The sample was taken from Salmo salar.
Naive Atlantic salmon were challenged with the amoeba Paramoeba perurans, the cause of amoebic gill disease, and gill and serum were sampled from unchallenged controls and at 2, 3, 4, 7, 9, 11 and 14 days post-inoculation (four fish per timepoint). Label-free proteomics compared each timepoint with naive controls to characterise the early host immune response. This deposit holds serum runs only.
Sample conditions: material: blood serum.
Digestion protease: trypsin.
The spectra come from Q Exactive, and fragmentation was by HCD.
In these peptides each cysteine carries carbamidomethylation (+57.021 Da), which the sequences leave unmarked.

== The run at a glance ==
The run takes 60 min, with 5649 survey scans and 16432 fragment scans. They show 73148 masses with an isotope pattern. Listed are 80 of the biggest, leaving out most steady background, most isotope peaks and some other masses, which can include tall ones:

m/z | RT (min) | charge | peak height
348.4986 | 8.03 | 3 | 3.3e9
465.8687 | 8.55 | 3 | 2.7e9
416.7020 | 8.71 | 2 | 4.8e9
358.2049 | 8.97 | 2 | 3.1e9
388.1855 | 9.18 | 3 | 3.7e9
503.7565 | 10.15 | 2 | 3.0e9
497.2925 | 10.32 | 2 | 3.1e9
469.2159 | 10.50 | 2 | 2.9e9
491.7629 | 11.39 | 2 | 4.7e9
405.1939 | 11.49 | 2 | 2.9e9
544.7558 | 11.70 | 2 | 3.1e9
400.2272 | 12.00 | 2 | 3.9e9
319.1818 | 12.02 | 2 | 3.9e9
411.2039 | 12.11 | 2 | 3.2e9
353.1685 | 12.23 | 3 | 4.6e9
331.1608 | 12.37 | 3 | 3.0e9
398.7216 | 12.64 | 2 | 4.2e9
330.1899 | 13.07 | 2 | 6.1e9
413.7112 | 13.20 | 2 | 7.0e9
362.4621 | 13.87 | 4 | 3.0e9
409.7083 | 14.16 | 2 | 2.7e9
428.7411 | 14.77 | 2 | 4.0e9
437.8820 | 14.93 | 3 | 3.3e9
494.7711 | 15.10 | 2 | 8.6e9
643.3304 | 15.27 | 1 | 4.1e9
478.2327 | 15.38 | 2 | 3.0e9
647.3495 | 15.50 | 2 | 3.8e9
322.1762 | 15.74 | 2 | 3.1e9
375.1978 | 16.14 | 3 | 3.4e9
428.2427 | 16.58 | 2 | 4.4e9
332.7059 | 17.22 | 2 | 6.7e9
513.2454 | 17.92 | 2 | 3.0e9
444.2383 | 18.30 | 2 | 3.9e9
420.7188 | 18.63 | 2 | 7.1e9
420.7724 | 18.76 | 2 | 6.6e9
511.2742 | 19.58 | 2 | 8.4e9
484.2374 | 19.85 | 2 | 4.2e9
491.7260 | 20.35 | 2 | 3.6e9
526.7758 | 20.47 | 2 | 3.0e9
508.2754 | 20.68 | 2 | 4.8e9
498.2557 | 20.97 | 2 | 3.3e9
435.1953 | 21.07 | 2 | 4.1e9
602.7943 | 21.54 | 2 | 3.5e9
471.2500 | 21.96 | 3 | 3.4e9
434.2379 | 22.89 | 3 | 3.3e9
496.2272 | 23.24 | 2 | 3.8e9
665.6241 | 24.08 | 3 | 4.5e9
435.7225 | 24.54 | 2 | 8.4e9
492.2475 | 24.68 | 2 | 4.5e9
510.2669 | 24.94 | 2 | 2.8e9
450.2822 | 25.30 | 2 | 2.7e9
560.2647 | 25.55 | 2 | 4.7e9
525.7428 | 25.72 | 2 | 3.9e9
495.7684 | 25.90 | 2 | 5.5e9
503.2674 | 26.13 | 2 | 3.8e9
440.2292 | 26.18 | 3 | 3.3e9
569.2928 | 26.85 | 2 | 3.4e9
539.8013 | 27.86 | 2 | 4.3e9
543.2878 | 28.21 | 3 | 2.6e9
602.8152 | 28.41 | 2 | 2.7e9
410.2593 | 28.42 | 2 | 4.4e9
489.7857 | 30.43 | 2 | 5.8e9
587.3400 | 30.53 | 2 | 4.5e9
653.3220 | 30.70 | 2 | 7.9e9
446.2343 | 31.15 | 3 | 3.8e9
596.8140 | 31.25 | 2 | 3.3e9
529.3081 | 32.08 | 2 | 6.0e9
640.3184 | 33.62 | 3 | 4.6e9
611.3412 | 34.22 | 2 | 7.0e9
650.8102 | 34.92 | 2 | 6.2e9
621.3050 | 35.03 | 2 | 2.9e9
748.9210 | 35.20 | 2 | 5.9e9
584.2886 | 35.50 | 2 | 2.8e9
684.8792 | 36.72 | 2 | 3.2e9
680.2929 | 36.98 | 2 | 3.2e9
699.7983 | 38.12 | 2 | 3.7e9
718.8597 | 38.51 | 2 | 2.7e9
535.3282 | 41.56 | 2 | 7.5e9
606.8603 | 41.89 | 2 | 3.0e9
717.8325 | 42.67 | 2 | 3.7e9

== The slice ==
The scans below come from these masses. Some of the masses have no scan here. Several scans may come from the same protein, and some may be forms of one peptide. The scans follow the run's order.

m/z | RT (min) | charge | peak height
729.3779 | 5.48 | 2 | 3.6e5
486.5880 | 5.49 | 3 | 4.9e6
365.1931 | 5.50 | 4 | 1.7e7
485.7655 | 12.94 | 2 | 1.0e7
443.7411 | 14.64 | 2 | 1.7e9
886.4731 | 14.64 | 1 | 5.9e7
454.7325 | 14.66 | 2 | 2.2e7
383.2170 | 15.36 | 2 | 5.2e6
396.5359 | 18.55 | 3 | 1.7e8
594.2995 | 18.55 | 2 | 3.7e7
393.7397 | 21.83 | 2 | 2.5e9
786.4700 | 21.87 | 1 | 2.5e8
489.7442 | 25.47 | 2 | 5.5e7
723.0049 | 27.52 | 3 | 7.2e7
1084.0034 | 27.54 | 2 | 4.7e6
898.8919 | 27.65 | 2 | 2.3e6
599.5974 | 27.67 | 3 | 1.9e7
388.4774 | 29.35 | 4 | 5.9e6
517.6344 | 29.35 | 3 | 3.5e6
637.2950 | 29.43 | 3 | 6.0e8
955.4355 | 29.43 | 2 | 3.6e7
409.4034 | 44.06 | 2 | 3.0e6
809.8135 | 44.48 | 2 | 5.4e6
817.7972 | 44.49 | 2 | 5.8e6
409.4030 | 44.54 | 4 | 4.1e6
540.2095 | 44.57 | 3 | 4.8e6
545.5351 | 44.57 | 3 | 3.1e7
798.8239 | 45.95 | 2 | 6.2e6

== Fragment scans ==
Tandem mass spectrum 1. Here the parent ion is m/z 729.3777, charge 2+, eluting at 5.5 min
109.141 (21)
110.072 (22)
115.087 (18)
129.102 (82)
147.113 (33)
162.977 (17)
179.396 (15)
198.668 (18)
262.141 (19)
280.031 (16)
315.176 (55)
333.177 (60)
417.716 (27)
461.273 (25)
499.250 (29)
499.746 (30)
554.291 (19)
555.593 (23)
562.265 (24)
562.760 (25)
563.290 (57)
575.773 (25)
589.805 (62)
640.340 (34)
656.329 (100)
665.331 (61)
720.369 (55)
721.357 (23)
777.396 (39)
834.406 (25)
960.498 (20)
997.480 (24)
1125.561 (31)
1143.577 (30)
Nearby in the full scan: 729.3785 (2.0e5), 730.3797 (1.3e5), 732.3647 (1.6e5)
Marked peaks: y1 at 147.113 | y2 at 262.141 | y3 at 333.177 | y4 at 461.273 | y10 at 1143.577 | b3 at 315.176 | b6 at 640.340 | b7 at 777.396 | b8 at 834.406 | b8(2+) at 417.716 | b9 at 997.480 | b9(2+) at 499.250 | b10 at 1125.561 | b10(2+) at 563.290 | b12(2+) at 656.329 | y1-18 at 129.102 | b10-18(2+) at 554.291 | b11-18(2+) at 589.805 | precursor-18(2+) at 720.369 | imm H at 110.072
Ranking:
- GTRPVEHGYKADK | 0.99
From: Fibrinogen alpha chain (LOC106578169, A0A1S3N9Y0)

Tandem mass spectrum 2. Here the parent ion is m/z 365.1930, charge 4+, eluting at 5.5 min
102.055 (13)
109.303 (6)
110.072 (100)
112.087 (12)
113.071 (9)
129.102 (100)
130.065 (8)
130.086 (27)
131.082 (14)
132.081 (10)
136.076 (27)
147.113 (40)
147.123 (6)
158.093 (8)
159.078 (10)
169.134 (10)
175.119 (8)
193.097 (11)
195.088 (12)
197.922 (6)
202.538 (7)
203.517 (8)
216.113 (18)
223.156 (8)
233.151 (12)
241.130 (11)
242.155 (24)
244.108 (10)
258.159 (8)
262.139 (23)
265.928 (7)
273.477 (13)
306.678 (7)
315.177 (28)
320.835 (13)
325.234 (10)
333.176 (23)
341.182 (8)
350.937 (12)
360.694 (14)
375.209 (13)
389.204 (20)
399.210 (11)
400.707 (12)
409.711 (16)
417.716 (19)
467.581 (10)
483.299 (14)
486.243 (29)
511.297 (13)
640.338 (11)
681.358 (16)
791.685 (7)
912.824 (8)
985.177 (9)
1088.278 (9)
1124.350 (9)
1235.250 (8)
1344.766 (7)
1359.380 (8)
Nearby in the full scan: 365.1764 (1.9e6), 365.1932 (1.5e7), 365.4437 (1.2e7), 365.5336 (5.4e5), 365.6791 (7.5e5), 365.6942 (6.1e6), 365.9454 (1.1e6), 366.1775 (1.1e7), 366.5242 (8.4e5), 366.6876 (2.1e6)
The same neutral mass as scan 1, at another charge and at about the same time. The peaks in common include scan 1's b3, b6, b8(2+), y1, y2 and y3.
Marked peaks: y1 at 147.113 | y2 at 262.139 | y3 at 333.176 | y6 at 681.358 | y6(2+) at 341.182 | y7(2+) at 409.711 | y7(3+) at 273.477 | y12(3+) at 467.581 | y12(4+) at 350.937 | b2 at 159.078 | b3 at 315.177 | b3(2+) at 158.093 | b5 at 511.297 | b6 at 640.338 | b7(2+) at 389.204 | b8(2+) at 417.716 | y1-18 at 129.102 | y1-17 at 130.086 | y7-18(2+) at 400.707 | a2 at 131.082 | precursor-18(4+) at 360.694 | internal HG at 195.088 | internal HGYK at 486.243 | imm E at 102.055 | imm H at 110.072 | imm R-17 at 112.087 | imm Y at 136.076
Ranking:
- GTRPVEHGYKADK | 0.99
From: Fibrinogen alpha chain (LOC106578169, A0A1S3N9Y0)

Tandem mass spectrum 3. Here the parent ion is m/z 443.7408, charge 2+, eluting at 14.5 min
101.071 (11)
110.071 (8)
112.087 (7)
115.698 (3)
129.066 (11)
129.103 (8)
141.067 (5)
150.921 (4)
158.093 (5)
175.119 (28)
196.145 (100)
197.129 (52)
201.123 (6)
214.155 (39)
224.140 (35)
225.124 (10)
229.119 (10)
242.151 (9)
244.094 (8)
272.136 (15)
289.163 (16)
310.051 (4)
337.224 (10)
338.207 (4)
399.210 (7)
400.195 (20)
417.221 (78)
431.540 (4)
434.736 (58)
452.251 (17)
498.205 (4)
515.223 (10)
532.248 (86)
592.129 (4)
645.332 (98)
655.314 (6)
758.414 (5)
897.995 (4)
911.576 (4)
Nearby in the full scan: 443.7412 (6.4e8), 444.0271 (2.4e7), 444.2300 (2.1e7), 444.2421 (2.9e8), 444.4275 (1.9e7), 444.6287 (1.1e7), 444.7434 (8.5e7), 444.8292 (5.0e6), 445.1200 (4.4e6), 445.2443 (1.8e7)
Marked peaks: y1 at 175.119 | y2 at 289.163 | y3 at 417.221 | y4 at 532.248 | y5 at 645.332 | y6 at 758.414 | b2 at 242.151 | y1-17 at 158.093 | y2-17 at 272.136 | y3-18 at 399.210 | y3-17 at 400.195 | y4-17 at 515.223 | b2-18 at 224.140 | b2-17 at 225.124 | b3-18 at 337.224 | b3-17 at 338.207 | b4-18 at 452.251 | a1 at 101.071 | a2 at 214.155 | precursor-18(2+) at 434.736 | internal LD-28 at 201.123 | internal LD at 229.119 | internal DQ at 244.094 | imm R-17 at 112.087
Ranking:
- QLLDQNR | 0.99
From: Fibrinogen alpha chain (LOC106578169, A0A1S3N9Y0)

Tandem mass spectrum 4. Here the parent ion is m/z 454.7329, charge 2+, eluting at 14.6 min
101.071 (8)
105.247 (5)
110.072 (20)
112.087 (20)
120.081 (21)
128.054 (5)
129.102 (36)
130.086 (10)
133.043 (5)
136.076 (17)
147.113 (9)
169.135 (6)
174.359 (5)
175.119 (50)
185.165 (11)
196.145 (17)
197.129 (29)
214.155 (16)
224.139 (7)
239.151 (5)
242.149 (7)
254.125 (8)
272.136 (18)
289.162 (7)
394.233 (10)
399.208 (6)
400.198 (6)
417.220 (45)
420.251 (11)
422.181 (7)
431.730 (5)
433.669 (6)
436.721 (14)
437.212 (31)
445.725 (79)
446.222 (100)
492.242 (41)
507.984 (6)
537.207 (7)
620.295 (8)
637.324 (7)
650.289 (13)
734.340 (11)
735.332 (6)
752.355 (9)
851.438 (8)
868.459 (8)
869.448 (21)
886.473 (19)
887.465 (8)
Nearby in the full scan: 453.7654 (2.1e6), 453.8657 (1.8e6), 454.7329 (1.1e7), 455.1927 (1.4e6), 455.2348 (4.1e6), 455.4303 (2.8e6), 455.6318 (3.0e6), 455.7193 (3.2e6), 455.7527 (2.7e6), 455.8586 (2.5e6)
Compared with scan 3, the neutral mass is about 21.98 Da heavier. Recurring here: that scan's b2, y1, y2 and y3.
Marked peaks: y1 at 175.119 | y2 at 289.162 | y3 at 417.220 | b2 at 242.149 | b4 at 492.242 | b5 at 620.295 | b6 at 734.340 | y2-17 at 272.136 | y3-18 at 399.208 | y4-17 at 537.207 | y5-17 at 650.289 | b2-18 at 224.139 | a1 at 101.071 | a2 at 214.155 | precursor-18(2+) at 445.725 | precursor-17(2+) at 446.222 | imm R-17 at 112.087
Ranking:
- QLLDQNR, carrying a sodium ion in place of a proton (+21.982 Da) at an undetermined site | 0.90
From: Fibrinogen alpha chain (LOC106578169, A0A1S3N9Y0)

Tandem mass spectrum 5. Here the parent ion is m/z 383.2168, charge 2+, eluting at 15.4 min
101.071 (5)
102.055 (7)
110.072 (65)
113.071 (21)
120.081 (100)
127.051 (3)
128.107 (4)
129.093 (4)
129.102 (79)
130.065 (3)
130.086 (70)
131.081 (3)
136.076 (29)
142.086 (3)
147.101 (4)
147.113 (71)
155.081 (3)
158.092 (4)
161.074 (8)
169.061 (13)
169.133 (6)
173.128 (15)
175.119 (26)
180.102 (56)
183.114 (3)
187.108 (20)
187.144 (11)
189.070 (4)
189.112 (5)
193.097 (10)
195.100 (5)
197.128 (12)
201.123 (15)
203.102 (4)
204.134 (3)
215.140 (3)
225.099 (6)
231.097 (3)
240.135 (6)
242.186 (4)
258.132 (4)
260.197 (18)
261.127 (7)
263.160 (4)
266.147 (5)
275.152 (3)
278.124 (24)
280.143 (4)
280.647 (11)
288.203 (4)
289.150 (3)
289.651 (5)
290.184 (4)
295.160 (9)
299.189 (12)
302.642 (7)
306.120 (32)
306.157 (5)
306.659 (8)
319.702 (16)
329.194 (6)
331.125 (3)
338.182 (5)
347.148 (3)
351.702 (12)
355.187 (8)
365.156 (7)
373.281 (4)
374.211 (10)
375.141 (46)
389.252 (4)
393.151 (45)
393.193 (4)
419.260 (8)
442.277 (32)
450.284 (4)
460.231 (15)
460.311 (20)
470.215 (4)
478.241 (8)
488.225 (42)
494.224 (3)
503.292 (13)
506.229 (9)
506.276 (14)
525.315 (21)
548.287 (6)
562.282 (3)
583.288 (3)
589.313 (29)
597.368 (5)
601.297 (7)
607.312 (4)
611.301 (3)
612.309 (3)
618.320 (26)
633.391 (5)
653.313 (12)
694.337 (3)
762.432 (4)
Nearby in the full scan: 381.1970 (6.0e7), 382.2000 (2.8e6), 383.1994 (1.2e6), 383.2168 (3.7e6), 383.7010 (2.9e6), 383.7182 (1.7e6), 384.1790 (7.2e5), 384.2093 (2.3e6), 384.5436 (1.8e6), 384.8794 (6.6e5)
Marked peaks: y1 at 147.113 | y2 at 260.197 | y3 at 373.281 | y4 at 460.311 | y5 at 597.368 | y5(2+) at 299.189 | b2 at 169.061 | b3 at 306.120 | b4 at 393.151 | b5 at 506.229 | y1-18 at 129.102 | y1-17 at 130.086 | y2-18 at 242.186 | y5-18(2+) at 290.184 | b4-18 at 375.141 | b5-18 at 488.225 | a3 at 278.124 | a4 at 365.156 | a5 at 478.241 | precursor-18(2+) at 374.211 | internal HSL at 338.182 | imm H at 110.072
Ranking:
- AD(-18.01)HSLLK | 0.90
From: Fibrinogen alpha chain (LOC106578169, A0A1S3N9Y0)

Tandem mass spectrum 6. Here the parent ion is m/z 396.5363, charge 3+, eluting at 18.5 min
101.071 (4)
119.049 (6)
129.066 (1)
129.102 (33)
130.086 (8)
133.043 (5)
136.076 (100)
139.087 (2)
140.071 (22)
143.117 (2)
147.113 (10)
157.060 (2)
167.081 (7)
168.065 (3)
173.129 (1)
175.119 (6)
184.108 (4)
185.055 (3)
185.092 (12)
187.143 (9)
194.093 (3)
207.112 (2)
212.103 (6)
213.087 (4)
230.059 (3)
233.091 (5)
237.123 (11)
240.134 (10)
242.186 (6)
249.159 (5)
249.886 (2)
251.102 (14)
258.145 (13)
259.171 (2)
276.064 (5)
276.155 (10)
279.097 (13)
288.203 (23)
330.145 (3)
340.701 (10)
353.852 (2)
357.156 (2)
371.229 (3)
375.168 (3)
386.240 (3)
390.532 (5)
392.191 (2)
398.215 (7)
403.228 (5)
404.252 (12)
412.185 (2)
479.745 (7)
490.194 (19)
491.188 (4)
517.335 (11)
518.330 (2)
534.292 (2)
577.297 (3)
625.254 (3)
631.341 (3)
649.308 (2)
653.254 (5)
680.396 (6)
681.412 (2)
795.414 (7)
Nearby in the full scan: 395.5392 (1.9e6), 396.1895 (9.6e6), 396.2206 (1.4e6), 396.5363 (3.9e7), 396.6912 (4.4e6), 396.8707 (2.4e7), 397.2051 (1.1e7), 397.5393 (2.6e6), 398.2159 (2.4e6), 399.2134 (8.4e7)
Marked peaks: y1 at 147.113 | y2 at 276.155 | y3 at 404.252 | y4 at 517.335 | y4(2+) at 259.171 | y5 at 680.396 | y5(2+) at 340.701 | y6(2+) at 398.215 | y7(2+) at 479.745 | y8(3+) at 353.852 | y1-18 at 129.102 | y1-17 at 130.086 | y2-18 at 258.145 | y3-18 at 386.240 | b2-18 at 212.103 | b2-17 at 213.087 | b3-18 at 375.168 | b4-18 at 490.194 | b5-18 at 653.254 | a1 at 101.071 | precursor-18(3+) at 390.532 | internal LK at 242.186 | internal YD-28 at 251.102 | internal YD at 279.097 | internal LKE at 371.229 | internal YLKE at 534.292 | imm Y at 136.076
Ranking:
- QTYDYLKEK | 0.99
From: Fibrinogen alpha chain (LOC106578169, A0A1S3N9Y0)

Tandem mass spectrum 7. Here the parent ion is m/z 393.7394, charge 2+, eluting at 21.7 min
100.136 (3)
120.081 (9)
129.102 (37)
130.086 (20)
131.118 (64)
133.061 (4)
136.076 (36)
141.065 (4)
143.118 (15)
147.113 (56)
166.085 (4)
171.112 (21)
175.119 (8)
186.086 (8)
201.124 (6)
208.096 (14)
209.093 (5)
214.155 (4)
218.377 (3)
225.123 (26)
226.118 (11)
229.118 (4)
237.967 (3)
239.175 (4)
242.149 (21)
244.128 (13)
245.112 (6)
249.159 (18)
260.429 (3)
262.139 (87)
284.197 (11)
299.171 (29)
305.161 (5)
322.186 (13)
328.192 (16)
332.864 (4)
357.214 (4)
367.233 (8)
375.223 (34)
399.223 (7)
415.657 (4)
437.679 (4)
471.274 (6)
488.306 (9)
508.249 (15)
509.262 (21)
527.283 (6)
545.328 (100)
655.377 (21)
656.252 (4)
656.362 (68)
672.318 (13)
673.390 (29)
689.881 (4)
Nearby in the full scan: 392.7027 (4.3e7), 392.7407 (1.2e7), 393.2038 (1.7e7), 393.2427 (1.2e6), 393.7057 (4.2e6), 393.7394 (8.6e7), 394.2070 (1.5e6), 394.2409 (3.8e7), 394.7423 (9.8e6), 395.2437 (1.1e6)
Marked peaks: y1 at 147.113 | y2 at 262.139 | y3 at 375.223 | y4 at 488.306 | y5 at 545.328 | y6 at 673.390 | b2 at 242.149 | b3 at 299.171 | y1-18 at 129.102 | y1-17 at 130.086 | y2-18 at 244.128 | y2-17 at 245.112 | y3-18 at 357.214 | y6-18 at 655.377 | y6-17 at 656.362 | y6-18(2+) at 328.192 | b2-17 at 225.123 | a2 at 214.155 | internal GL-28 at 143.118 | internal GL at 171.112 | internal QG at 186.086 | internal LD-28 at 201.124 | internal LD at 229.118 | internal GLL at 284.197 | internal GLLD at 399.223
Ranking:
- IQGLLDK | 0.99
From: Fibrinogen alpha chain (LOC106578169, A0A1S3N9Y0)

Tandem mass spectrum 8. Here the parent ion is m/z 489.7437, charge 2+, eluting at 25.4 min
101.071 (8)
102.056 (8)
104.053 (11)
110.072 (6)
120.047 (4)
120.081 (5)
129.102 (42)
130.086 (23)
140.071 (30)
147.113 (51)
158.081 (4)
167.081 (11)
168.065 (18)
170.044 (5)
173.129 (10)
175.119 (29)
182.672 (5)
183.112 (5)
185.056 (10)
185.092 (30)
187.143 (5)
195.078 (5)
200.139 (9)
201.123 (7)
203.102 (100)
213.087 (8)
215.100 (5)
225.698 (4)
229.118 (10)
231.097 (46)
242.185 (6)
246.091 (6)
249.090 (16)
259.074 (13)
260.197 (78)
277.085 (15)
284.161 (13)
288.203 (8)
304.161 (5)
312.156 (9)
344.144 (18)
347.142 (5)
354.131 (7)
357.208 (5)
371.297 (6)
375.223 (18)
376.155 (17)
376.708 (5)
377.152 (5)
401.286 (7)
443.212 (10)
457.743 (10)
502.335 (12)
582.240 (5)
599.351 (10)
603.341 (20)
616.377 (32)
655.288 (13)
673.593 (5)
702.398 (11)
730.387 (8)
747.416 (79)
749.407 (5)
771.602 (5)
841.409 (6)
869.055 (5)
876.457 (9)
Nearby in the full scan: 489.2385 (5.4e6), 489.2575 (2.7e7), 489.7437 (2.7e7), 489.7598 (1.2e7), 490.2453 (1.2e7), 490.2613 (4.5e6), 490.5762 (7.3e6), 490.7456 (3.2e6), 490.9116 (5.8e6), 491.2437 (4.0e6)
Marked peaks: y1 at 147.113 | y2 at 260.197 | y3 at 375.223 | y6 at 702.398 | b2 at 277.085 | b3 at 376.155 | y1-18 at 129.102 | y1-17 at 130.086 | y2-18 at 242.185 | b2-64 at 213.087 | b2-18 at 259.074 | b3-64 at 312.156 | b6-64 at 655.288 | a1 at 120.047 | a2 at 249.090 | precursor-64(2+) at 457.743 | internal EVD at 344.144 | internal VDID at 443.212 | imm E at 102.056 | imm M at 104.053
Ranking:
- M(+15.99)EVDIDIK | 0.99
From: Fibrinogen alpha chain (LOC106578169, A0A1S3N9Y0)
Likely also present: TEMNTLLR (2+), giving y1 at 175.119 | b2 at 231.097 | y2 at 288.203 | y3 at 401.286 | y4 at 502.335 | y5 at 616.377 | y6 at 747.416 | y7 at 876.457

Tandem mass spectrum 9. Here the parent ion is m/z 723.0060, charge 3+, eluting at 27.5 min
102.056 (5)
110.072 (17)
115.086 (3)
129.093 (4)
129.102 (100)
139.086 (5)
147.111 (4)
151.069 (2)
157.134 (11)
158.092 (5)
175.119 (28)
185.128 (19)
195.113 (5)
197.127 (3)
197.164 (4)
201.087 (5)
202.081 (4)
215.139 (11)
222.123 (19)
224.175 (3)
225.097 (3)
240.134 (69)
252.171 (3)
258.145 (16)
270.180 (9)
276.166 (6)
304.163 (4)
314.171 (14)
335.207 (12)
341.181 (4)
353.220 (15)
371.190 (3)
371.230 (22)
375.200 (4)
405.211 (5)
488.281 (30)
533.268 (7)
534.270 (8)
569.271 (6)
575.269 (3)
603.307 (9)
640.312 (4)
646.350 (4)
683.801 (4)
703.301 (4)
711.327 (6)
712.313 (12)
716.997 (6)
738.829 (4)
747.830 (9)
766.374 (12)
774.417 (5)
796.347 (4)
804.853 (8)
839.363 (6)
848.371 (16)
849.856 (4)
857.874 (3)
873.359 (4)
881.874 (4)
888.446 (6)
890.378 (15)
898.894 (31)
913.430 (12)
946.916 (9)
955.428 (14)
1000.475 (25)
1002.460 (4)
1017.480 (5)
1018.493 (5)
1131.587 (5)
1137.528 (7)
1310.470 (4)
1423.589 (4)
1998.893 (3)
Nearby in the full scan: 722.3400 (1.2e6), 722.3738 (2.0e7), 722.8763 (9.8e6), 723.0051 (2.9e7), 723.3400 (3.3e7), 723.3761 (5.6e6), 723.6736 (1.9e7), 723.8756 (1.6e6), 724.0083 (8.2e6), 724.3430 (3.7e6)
Marked peaks: y1 at 175.119 | y2 at 304.163 | y3 at 375.200 | y4 at 488.281 | y5 at 603.307 | y6 at 766.374 | y7 at 913.430 | y8 at 1000.475 | y9 at 1137.528 | y9(2+) at 569.271 | y11(2+) at 683.801 | y12(2+) at 712.313 | y13(2+) at 747.830 | y14(2+) at 804.853 | y15(2+) at 848.371 | y16(2+) at 898.894 | y17(2+) at 955.428 | b2 at 258.145 | b3 at 371.230 | y1-17 at 158.092 | y12-18(2+) at 703.301 | y13-18(2+) at 738.829 | y14-17(2+) at 796.347 | y15-18(2+) at 839.363 | y16-17(2+) at 890.378 | y17-17(2+) at 946.916 | b2-18 at 240.134 | b3-18 at 353.220 | b11-18(2+) at 575.269 | a1 at 102.056 | precursor-18(3+) at 716.997 | internal LT-18 at 197.127 | internal AE at 201.087 | internal SN at 202.081 | internal LT at 215.139 | internal HS at 225.097 | imm H at 110.072
Ranking:
- EKLTSNAGNDHSFYDLAER | 0.99
From: Fibrinogen alpha chain (LOC106578169, A0A1S3N9Y0)
Likely also present: IAELENQLQETR (2+), giving b2 at 185.128 | y2 at 276.166 | b3 at 314.171 | y3 at 405.211 | y4 at 533.268 | y5 at 646.350 | y7 at 888.446

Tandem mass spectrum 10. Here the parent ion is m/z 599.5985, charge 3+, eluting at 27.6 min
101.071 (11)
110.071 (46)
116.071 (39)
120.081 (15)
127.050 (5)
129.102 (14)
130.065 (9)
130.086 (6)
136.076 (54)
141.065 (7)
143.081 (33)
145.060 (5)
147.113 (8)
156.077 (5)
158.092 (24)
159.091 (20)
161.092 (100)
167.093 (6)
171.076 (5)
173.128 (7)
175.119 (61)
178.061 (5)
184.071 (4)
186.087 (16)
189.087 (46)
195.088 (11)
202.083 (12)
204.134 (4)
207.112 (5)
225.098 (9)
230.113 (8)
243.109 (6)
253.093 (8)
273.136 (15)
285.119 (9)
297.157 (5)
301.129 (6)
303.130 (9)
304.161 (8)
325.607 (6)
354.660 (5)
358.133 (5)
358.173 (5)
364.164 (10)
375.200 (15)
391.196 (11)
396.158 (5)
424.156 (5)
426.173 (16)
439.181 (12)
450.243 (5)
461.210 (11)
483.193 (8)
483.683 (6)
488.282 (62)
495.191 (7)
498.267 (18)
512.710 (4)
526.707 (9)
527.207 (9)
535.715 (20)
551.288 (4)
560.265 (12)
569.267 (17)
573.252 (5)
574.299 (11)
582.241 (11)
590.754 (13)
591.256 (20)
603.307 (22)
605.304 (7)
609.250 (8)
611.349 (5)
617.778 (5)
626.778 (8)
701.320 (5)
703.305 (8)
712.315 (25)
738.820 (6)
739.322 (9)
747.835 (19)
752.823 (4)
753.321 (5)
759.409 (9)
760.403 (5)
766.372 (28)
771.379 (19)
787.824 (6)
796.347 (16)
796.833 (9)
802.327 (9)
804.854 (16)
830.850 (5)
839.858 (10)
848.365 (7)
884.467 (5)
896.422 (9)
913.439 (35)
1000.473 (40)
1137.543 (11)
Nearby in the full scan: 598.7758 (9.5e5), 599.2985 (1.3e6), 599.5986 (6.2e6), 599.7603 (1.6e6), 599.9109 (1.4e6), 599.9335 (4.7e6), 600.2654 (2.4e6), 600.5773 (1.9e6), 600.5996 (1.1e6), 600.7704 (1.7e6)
Relative to scan 9, the neutral mass is about 370.22 Da lighter. Recurring here: scan 9's y6, y7, y8, y9(2+), y12(2+), y13(2+), y14(2+) and y15(2+).
Marked peaks: y1 at 175.119 | y2 at 304.161 | y3 at 375.200 | y4 at 488.282 | y5 at 603.307 | y6 at 766.372 | y7 at 913.439 | y8 at 1000.473 | y9(2+) at 569.267 | y10(2+) at 626.778 | y12(2+) at 712.315 | y13(2+) at 747.835 | y14(2+) at 804.854 | y15(2+) at 848.365 | b2 at 189.087 | b3 at 303.130 | y1-17 at 158.092 | y3-17 at 358.173 | y7-17 at 896.422 | y9-18(2+) at 560.265 | y10-18(2+) at 617.778 | y12-18(2+) at 703.305 | y13-17(2+) at 739.322 | y14-17(2+) at 796.347 | y15-17(2+) at 839.858 | b2-18 at 171.076 | b3-18 at 285.119 | a2 at 161.092 | internal SN-18 at 184.071 | internal NA at 186.087 | internal SN at 202.083 | internal HS at 225.098 | internal NAG at 243.109 | internal DH at 253.093 | internal AGND at 358.133 | internal GNDH at 424.156 | imm H at 110.071 | imm F at 120.081 | imm Y at 136.076
Ranking:
- TSNAGNDHSFYDLAER | 0.99
From: Fibrinogen alpha chain (LOC106578169, A0A1S3N9Y0)

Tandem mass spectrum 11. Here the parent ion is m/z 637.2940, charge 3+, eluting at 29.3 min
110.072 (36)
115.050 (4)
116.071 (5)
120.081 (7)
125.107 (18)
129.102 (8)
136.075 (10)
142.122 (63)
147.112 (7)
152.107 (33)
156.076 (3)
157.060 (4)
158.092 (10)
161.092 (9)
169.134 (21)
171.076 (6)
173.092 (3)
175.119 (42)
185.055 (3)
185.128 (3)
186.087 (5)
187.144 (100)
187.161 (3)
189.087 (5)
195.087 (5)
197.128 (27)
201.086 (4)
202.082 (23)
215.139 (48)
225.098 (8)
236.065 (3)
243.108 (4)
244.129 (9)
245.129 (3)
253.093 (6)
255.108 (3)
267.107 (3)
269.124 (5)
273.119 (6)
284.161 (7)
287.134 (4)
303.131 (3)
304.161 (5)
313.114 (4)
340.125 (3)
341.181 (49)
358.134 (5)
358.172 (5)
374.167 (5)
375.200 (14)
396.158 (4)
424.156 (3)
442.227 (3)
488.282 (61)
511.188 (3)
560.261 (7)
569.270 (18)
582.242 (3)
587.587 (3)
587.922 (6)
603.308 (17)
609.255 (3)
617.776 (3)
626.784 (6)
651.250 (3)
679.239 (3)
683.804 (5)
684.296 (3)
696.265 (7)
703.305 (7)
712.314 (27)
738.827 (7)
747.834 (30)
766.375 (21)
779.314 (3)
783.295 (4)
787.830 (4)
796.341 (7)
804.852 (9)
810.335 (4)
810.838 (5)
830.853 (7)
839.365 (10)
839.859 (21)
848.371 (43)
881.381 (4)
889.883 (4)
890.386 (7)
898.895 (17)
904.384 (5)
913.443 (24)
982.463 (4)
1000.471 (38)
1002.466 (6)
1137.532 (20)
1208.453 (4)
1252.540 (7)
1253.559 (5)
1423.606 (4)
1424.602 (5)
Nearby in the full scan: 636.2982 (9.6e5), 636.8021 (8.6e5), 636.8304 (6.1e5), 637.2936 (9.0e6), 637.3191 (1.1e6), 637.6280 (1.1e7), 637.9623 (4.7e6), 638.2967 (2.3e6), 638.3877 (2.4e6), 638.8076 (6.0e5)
Against scan 10, this peptide measures about 113.09 Da heavier. The peaks in common include scan 10's y7, y8, y9(2+), y10(2+), y12(2+), y13(2+), y14(2+) and y15(2+).
Marked peaks: y1 at 175.119 | y2 at 304.161 | y3 at 375.200 | y4 at 488.282 | y5 at 603.308 | y6 at 766.375 | y7 at 913.443 | y8 at 1000.471 | y9 at 1137.532 | y9(2+) at 569.270 | y10(2+) at 626.784 | y11(2+) at 683.804 | y12(2+) at 712.314 | y13(2+) at 747.834 | y14(2+) at 804.852 | y15(2+) at 848.371 | y16(2+) at 898.895 | b2 at 215.139 | y1-17 at 158.092 | y2-17 at 287.134 | y3-17 at 358.172 | y8-18 at 982.463 | y9-18(2+) at 560.261 | y10-18(2+) at 617.776 | y12-18(2+) at 703.305 | y13-18(2+) at 738.827 | y14-17(2+) at 796.341 | y15-18(2+) at 839.365 | y15-17(2+) at 839.859 | y16-18(2+) at 889.883 | y16-17(2+) at 890.386 | b2-18 at 197.128 | b3-18 at 284.161 | a2 at 187.144 | internal TS-28 at 161.092 | internal TS-18 at 171.076 | internal AE-28 at 173.092 | internal LA at 185.128 | internal NA at 186.087 | internal TS at 189.087 | internal AE at 201.086 | internal SN at 202.082 | internal HS at 225.098 | internal NAG at 243.108 | internal DH at 253.093 | internal SNA-18 at 255.108 | internal SNA at 273.119 | internal TSN at 303.131 | internal DHS at 340.125 | internal AGND at 358.134 | internal TSNA at 374.167 | internal GNDH at 424.156 | imm H at 110.072 | imm F at 120.081 | imm Y at 136.075
Ranking:
- LTSNAGNDHSFYDLAER | 0.99
From: Fibrinogen alpha chain (LOC106578169, A0A1S3N9Y0)

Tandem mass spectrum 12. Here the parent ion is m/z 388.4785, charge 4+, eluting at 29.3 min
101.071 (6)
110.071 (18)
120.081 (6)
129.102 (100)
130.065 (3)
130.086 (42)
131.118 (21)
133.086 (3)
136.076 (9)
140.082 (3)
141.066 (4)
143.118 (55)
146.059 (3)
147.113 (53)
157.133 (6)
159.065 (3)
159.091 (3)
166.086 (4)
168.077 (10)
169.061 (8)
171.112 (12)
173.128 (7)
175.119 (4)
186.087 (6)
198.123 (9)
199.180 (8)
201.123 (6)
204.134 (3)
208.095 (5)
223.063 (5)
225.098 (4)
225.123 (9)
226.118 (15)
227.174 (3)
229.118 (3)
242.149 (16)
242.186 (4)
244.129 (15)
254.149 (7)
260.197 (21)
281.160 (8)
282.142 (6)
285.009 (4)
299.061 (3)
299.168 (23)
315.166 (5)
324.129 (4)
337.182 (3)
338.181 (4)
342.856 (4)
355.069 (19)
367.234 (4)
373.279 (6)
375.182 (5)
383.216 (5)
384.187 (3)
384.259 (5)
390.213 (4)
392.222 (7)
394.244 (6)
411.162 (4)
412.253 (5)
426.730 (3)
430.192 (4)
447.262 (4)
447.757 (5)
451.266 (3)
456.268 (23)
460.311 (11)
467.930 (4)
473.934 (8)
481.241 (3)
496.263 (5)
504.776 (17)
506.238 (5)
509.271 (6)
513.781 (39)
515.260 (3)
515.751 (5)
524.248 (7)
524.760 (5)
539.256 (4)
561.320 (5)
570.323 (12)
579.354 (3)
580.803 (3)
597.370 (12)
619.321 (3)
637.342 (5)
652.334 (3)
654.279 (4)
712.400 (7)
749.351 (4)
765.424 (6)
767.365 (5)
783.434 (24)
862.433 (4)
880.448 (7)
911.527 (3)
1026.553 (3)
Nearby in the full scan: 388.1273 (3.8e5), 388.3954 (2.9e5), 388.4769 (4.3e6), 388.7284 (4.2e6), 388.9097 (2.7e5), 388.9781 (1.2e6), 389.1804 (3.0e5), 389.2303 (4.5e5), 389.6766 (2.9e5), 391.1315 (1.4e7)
Compared with scan 7, this peptide measures about 764.42 Da heavier. Recurring here: that scan's b2, b3 and y1. Shifted by that mass: scan 7's y2 to 1026.553 (y9 here).
Marked peaks: y1 at 147.113 | y2 at 260.197 | y3 at 373.279 | y4 at 460.311 | y5 at 597.370 | y6 at 712.400 | y7 at 783.434 | y7(2+) at 392.222 | y8 at 911.527 | y8(2+) at 456.268 | y9 at 1026.553 | y9(2+) at 513.781 | y9(3+) at 342.856 | y10(2+) at 570.323 | b2 at 242.149 | b3 at 299.168 | b4 at 412.253 | y1-18 at 129.102 | y1-17 at 130.086 | y2-18 at 242.186 | y5-18 at 579.354 | y7-18 at 765.424 | y7-18(2+) at 383.216 | y8-18(2+) at 447.262 | y8-17(2+) at 447.757 | y9-18(2+) at 504.776 | y10-18(2+) at 561.320 | b2-17 at 225.123 | b3-18 at 281.160 | b3-17 at 282.142 | b4-18 at 394.244 | b11-18(2+) at 580.803 | b12-18(2+) at 637.342 | a4 at 384.259 | internal GL-28 at 143.118 | internal GL at 171.112 | internal SL-28 at 173.128 | internal QG at 186.087 | internal LL-28 at 199.180 | internal SL at 201.123 | internal HS at 225.098 | internal LL at 227.174 | internal LD at 229.118 | internal DK at 244.129 | internal DKA at 315.166 | internal ADH at 324.129 | internal HSL at 338.181 | internal ADHS at 411.162 | internal DKAD at 430.192 | internal HSLL at 451.266 | imm Q at 101.071 | imm H at 110.071
Ranking:
- IQGLLDKADHSLLK | 0.99
From: Fibrinogen alpha chain (LOC106578169, A0A1S3N9Y0)

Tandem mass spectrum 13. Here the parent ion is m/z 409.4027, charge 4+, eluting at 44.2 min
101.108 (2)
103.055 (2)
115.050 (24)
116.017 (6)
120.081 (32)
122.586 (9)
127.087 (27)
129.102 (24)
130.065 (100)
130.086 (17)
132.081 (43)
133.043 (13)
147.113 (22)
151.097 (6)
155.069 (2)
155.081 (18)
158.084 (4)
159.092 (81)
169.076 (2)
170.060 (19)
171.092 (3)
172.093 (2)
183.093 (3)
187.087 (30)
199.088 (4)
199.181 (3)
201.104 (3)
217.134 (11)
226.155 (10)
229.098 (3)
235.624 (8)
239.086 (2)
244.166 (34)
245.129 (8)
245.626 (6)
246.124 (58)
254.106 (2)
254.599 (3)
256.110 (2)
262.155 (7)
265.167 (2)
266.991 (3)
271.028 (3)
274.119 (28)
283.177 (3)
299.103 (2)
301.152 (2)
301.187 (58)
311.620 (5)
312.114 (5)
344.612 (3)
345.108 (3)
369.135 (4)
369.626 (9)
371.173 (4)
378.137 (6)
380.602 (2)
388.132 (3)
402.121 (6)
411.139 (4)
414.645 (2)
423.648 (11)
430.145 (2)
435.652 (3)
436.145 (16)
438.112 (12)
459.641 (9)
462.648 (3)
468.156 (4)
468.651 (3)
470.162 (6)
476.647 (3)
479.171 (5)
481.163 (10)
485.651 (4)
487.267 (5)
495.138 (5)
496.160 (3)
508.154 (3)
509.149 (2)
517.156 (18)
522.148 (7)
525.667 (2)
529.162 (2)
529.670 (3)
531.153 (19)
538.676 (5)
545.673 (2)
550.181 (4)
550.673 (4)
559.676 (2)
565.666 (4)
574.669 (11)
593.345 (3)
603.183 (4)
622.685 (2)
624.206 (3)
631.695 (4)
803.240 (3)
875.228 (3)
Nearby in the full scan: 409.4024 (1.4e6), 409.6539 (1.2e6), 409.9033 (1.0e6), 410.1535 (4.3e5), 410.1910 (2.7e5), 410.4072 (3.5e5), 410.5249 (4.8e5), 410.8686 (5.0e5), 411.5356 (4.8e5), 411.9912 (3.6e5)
Marked peaks: y1 at 147.113 | y2 at 244.166 | y2(2+) at 122.586 | y3 at 301.187 | y3(2+) at 151.097 | y4 at 487.267 | y6(2+) at 378.137 | y7(2+) at 435.652 | y8(2+) at 479.171 | b2 at 274.119 | b3 at 371.173 | y1-18 at 129.102 | y1-17 at 130.086 | y2-18 at 226.155 | y3-18 at 283.177 | y4-17(2+) at 235.624 | y5-18(2+) at 311.620 | y5-17(2+) at 312.114 | y6-18(2+) at 369.135 | y6-17(2+) at 369.626 | y8-18(2+) at 470.162 | y9-18(2+) at 550.181 | y9-17(2+) at 550.673 | y10-17(2+) at 624.206 | b2-18 at 256.110 | a2 at 246.124 | internal GP-28 at 127.087 | internal GP at 155.081 | internal PF-28 at 217.134 | internal PF at 245.129 | imm K at 101.108 | imm F at 120.081 | imm C(cam) at 133.043 | imm W at 159.092
Ranking:
- SWPFCSDDDWGPK plus a calcium ion in place of two protons (+37.947 Da), site not determined | 0.90
From: Fibrinogen alpha chain (LOC106578169, A0A1S3N9Y0)

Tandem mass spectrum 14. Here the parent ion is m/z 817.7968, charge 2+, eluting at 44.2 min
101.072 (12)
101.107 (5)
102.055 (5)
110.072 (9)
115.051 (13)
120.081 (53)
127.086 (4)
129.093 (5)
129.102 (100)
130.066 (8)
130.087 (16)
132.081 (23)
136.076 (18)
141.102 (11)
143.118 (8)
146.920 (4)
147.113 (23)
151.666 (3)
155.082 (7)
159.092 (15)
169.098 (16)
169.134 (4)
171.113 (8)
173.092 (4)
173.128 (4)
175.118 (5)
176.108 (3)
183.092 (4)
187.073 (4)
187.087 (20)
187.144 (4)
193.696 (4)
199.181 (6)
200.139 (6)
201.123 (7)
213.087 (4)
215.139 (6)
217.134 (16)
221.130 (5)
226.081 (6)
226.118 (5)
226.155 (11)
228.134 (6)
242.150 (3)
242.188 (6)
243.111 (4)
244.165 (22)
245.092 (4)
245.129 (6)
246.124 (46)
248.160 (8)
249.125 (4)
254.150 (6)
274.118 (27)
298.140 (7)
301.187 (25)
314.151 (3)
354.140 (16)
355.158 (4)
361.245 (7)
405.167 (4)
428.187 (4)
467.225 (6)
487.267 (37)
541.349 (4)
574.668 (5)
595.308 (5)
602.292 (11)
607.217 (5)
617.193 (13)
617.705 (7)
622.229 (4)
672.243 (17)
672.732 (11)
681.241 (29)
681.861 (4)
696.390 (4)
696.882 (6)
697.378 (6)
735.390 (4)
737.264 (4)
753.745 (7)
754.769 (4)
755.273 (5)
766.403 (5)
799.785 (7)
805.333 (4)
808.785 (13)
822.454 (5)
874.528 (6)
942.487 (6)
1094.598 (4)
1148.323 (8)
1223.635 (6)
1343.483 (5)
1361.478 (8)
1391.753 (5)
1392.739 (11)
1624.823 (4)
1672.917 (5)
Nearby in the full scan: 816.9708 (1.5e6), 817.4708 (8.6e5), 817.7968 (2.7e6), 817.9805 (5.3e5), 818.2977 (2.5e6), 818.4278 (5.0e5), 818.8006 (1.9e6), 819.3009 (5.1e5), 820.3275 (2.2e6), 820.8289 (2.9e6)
Same neutral mass as scan 13, at another charge and at about the same time. A modification may sit on another residue here, which would move the fragments between the two sites. Recurring here: scan 13's b2, y1, y2, y3 and y4.
Marked peaks: y1 at 147.113 | y2 at 244.165 | y3 at 301.187 | y4 at 487.267 | y5 at 602.292 | y6 at 755.273 | y11 at 1361.478 | y11(2+) at 681.241 | b2 at 274.118 | b9 at 1148.323 | y1-18 at 129.102 | y1-17 at 130.087 | y2-18 at 226.155 | y11-18(2+) at 672.243 | y11-17(2+) at 672.732 | a2 at 246.124 | precursor-18(2+) at 808.785 | internal PFCSD at 607.217 | imm K at 101.107 | imm F at 120.081 | imm W at 159.092
Ranking:
- SWPFCSDDDWGPK, carrying a calcium ion in place of two protons (+37.947 Da) at an undetermined site | 0.90
From: Fibrinogen alpha chain (LOC106578169, A0A1S3N9Y0)

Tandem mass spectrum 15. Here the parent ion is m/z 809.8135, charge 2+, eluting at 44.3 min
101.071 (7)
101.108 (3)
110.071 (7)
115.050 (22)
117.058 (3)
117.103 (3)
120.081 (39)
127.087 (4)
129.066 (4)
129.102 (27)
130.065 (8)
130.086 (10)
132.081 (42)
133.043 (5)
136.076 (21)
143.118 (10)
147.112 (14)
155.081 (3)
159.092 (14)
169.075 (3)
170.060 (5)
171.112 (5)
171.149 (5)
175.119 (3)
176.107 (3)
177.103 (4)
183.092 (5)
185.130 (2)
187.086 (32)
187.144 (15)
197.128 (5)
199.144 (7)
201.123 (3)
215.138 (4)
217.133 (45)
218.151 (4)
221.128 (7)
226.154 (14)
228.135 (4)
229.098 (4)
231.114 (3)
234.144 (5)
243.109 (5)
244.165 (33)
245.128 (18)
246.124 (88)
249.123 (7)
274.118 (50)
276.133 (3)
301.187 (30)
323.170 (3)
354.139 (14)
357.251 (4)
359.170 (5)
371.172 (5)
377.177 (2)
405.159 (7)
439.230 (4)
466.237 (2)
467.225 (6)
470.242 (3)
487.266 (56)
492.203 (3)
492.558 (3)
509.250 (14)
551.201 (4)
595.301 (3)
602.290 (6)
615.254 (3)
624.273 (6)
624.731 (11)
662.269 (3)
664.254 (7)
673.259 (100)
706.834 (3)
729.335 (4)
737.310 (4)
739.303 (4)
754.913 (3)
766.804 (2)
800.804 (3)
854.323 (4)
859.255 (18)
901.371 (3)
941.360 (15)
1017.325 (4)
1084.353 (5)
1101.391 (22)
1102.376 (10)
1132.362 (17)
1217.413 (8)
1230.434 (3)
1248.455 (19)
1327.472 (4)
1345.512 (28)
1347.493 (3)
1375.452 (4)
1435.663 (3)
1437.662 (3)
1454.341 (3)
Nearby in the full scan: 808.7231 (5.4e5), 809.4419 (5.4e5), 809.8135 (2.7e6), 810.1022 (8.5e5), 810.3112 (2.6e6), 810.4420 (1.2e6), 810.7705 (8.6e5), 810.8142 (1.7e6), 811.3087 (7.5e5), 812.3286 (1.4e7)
Relative to scan 14, this peptide measures about 15.97 Da lighter. Shared peaks include that scan's b2, y1, y2, y3, y4 and y5. Moved by the same mass, divided by the ion's charge: that scan's b9 to 1132.362, y6 to 739.303, y11 to 1345.512, y11(2+) to 673.259.
Marked peaks: y1 at 147.112 | y2 at 244.165 | y3 at 301.187 | y4 at 487.266 | y5 at 602.290 | y6 at 739.303 | y7 at 854.323 | y8 at 941.360 | y9 at 1101.391 | y9(2+) at 551.201 | y10 at 1248.455 | y10(2+) at 624.731 | y11 at 1345.512 | y11(2+) at 673.259 | b2 at 274.118 | b3 at 371.172 | b8 at 1017.325 | b9 at 1132.362 | b11 at 1375.452 | y1-18 at 129.102 | y1-17 at 130.086 | y2-18 at 226.154 | y4-17 at 470.242 | y9-17 at 1084.353 | y10-18 at 1230.434 | y11-18(2+) at 664.254 | a2 at 246.124 | precursor-18(2+) at 800.804 | internal GP-28 at 127.087 | internal GP at 155.081 | internal PF-28 at 217.133 | internal PF at 245.128 | internal PFC at 405.159 | imm K at 101.108 | imm F at 120.081 | imm C(cam) at 133.043 | imm W at 159.092
Ranking:
- SWPFCSDDDWGPK plus a sodium ion in place of a proton (+21.982 Da), site not determined | 0.90
From: Fibrinogen alpha chain (LOC106578169, A0A1S3N9Y0)

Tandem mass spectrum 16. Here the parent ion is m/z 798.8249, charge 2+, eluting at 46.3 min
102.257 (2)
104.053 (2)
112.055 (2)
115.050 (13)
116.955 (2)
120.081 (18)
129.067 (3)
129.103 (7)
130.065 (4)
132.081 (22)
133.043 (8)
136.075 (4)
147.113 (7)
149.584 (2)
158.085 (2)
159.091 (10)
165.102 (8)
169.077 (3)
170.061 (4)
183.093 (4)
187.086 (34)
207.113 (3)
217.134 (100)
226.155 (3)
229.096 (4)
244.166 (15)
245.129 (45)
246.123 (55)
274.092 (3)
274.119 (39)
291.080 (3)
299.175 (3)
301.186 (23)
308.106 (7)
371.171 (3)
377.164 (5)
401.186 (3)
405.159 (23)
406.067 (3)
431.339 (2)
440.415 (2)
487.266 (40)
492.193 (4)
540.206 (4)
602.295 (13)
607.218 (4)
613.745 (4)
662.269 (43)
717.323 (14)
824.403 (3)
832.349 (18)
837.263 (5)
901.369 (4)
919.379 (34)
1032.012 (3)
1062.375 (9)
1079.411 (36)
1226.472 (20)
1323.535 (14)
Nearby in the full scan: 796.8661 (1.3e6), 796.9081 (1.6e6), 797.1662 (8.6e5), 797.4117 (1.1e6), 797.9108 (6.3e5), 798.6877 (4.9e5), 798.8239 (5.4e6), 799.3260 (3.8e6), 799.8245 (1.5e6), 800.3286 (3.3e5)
Compared with scan 15, this peptide measures about 21.98 Da lighter. The peaks in common include that scan's b2, b3, y1, y2, y3, y4 and y5. Moved by the same mass, divided by the ion's charge: that scan's y6 to 717.323, y7 to 832.349, y8 to 919.379, y9 to 1079.411, y9(2+) to 540.206.
Marked peaks: y1 at 147.113 | y2 at 244.166 | y3 at 301.186 | y4 at 487.266 | y5 at 602.295 | y6 at 717.323 | y7 at 832.349 | y8 at 919.379 | y9 at 1079.411 | y9(2+) at 540.206 | y10 at 1226.472 | y10(2+) at 613.745 | y11 at 1323.535 | y11(2+) at 662.269 | b2 at 274.119 | b3 at 371.171 | y1-18 at 129.103 | y2-18 at 226.155 | y8-18 at 901.369 | y9-17 at 1062.375 | a2 at 246.123 | internal PF-28 at 217.134 | internal PF at 245.129 | internal FC at 308.106 | internal PFC at 405.159 | internal PFCS at 492.193 | internal PFCSD at 607.218 | imm F at 120.081 | imm C(cam) at 133.043 | imm W at 159.091
Ranking:
- SWPFCSDDDWGPK | 0.99
From: Fibrinogen alpha chain (LOC106578169, A0A1S3N9Y0)

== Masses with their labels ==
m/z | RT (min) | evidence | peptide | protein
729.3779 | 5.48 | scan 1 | GTRPVEHGYKADK | Fibrinogen alpha chain (A0A1S3N9Y0)
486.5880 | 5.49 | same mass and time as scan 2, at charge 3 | GTRPVEHGYKADK | Fibrinogen alpha chain (A0A1S3N9Y0)
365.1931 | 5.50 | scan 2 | GTRPVEHGYKADK | Fibrinogen alpha chain (A0A1S3N9Y0)
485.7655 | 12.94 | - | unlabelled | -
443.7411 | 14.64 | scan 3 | QLLDQNR | Fibrinogen alpha chain (A0A1S3N9Y0)
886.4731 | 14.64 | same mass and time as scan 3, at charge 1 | QLLDQNR | Fibrinogen alpha chain (A0A1S3N9Y0)
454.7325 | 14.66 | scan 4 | QLLDQNR plus a sodium ion in place of a proton (+21.982 Da), site not determined | Fibrinogen alpha chain (A0A1S3N9Y0)
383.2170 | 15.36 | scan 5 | AD(-18.01)HSLLK | Fibrinogen alpha chain (A0A1S3N9Y0)
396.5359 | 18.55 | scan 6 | QTYDYLKEK | Fibrinogen alpha chain (A0A1S3N9Y0)
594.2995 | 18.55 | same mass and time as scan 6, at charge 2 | QTYDYLKEK | Fibrinogen alpha chain (A0A1S3N9Y0)
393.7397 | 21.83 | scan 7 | IQGLLDK | Fibrinogen alpha chain (A0A1S3N9Y0)
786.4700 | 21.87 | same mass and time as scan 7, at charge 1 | IQGLLDK | Fibrinogen alpha chain (A0A1S3N9Y0)
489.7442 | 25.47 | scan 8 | M(+15.99)EVDIDIK | Fibrinogen alpha chain (A0A1S3N9Y0)
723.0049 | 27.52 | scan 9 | EKLTSNAGNDHSFYDLAER | Fibrinogen alpha chain (A0A1S3N9Y0)
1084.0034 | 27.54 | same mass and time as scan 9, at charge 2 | EKLTSNAGNDHSFYDLAER | Fibrinogen alpha chain (A0A1S3N9Y0)
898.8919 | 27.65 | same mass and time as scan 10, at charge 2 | TSNAGNDHSFYDLAER | Fibrinogen alpha chain (A0A1S3N9Y0)
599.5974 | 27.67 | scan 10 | TSNAGNDHSFYDLAER | Fibrinogen alpha chain (A0A1S3N9Y0)
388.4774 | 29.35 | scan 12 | IQGLLDKADHSLLK | Fibrinogen alpha chain (A0A1S3N9Y0)
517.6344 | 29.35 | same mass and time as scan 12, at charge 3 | IQGLLDKADHSLLK | Fibrinogen alpha chain (A0A1S3N9Y0)
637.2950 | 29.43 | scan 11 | LTSNAGNDHSFYDLAER | Fibrinogen alpha chain (A0A1S3N9Y0)
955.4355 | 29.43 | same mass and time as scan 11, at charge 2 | LTSNAGNDHSFYDLAER | Fibrinogen alpha chain (A0A1S3N9Y0)
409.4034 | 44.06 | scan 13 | SWPFCSDDDWGPK, carrying a calcium ion in place of two protons (+37.947 Da) at an undetermined site | Fibrinogen alpha chain (A0A1S3N9Y0)
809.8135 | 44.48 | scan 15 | SWPFCSDDDWGPK, carrying a sodium ion in place of a proton (+21.982 Da) at an undetermined site | Fibrinogen alpha chain (A0A1S3N9Y0)
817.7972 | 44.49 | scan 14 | SWPFCSDDDWGPK plus a calcium ion in place of two protons (+37.947 Da), site not determined | Fibrinogen alpha chain (A0A1S3N9Y0)
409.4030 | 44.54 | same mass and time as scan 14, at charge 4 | SWPFCSDDDWGPK with a calcium ion in place of two protons (+37.947 Da) (unlocalised) | Fibrinogen alpha chain (A0A1S3N9Y0)
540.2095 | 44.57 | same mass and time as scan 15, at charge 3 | SWPFCSDDDWGPK plus a sodium ion in place of a proton (+21.982 Da), site not determined | Fibrinogen alpha chain (A0A1S3N9Y0)
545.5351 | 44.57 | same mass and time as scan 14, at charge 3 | SWPFCSDDDWGPK with a calcium ion in place of two protons (+37.947 Da) (unlocalised) | Fibrinogen alpha chain (A0A1S3N9Y0)
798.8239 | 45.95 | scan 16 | SWPFCSDDDWGPK | Fibrinogen alpha chain (A0A1S3N9Y0)

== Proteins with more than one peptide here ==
- Scans 1, 2, 3, 4, 5, 6, 7, 8, 9, 10, 11, 12, 13, 14, 15 and 16: 11 peptides of Fibrinogen alpha chain (LOC106578169, A0A1S3N9Y0). These scans cover residues 30-42, 48-60, 67-80, 87-93, 105-130 and 166-173 of its 503 residues.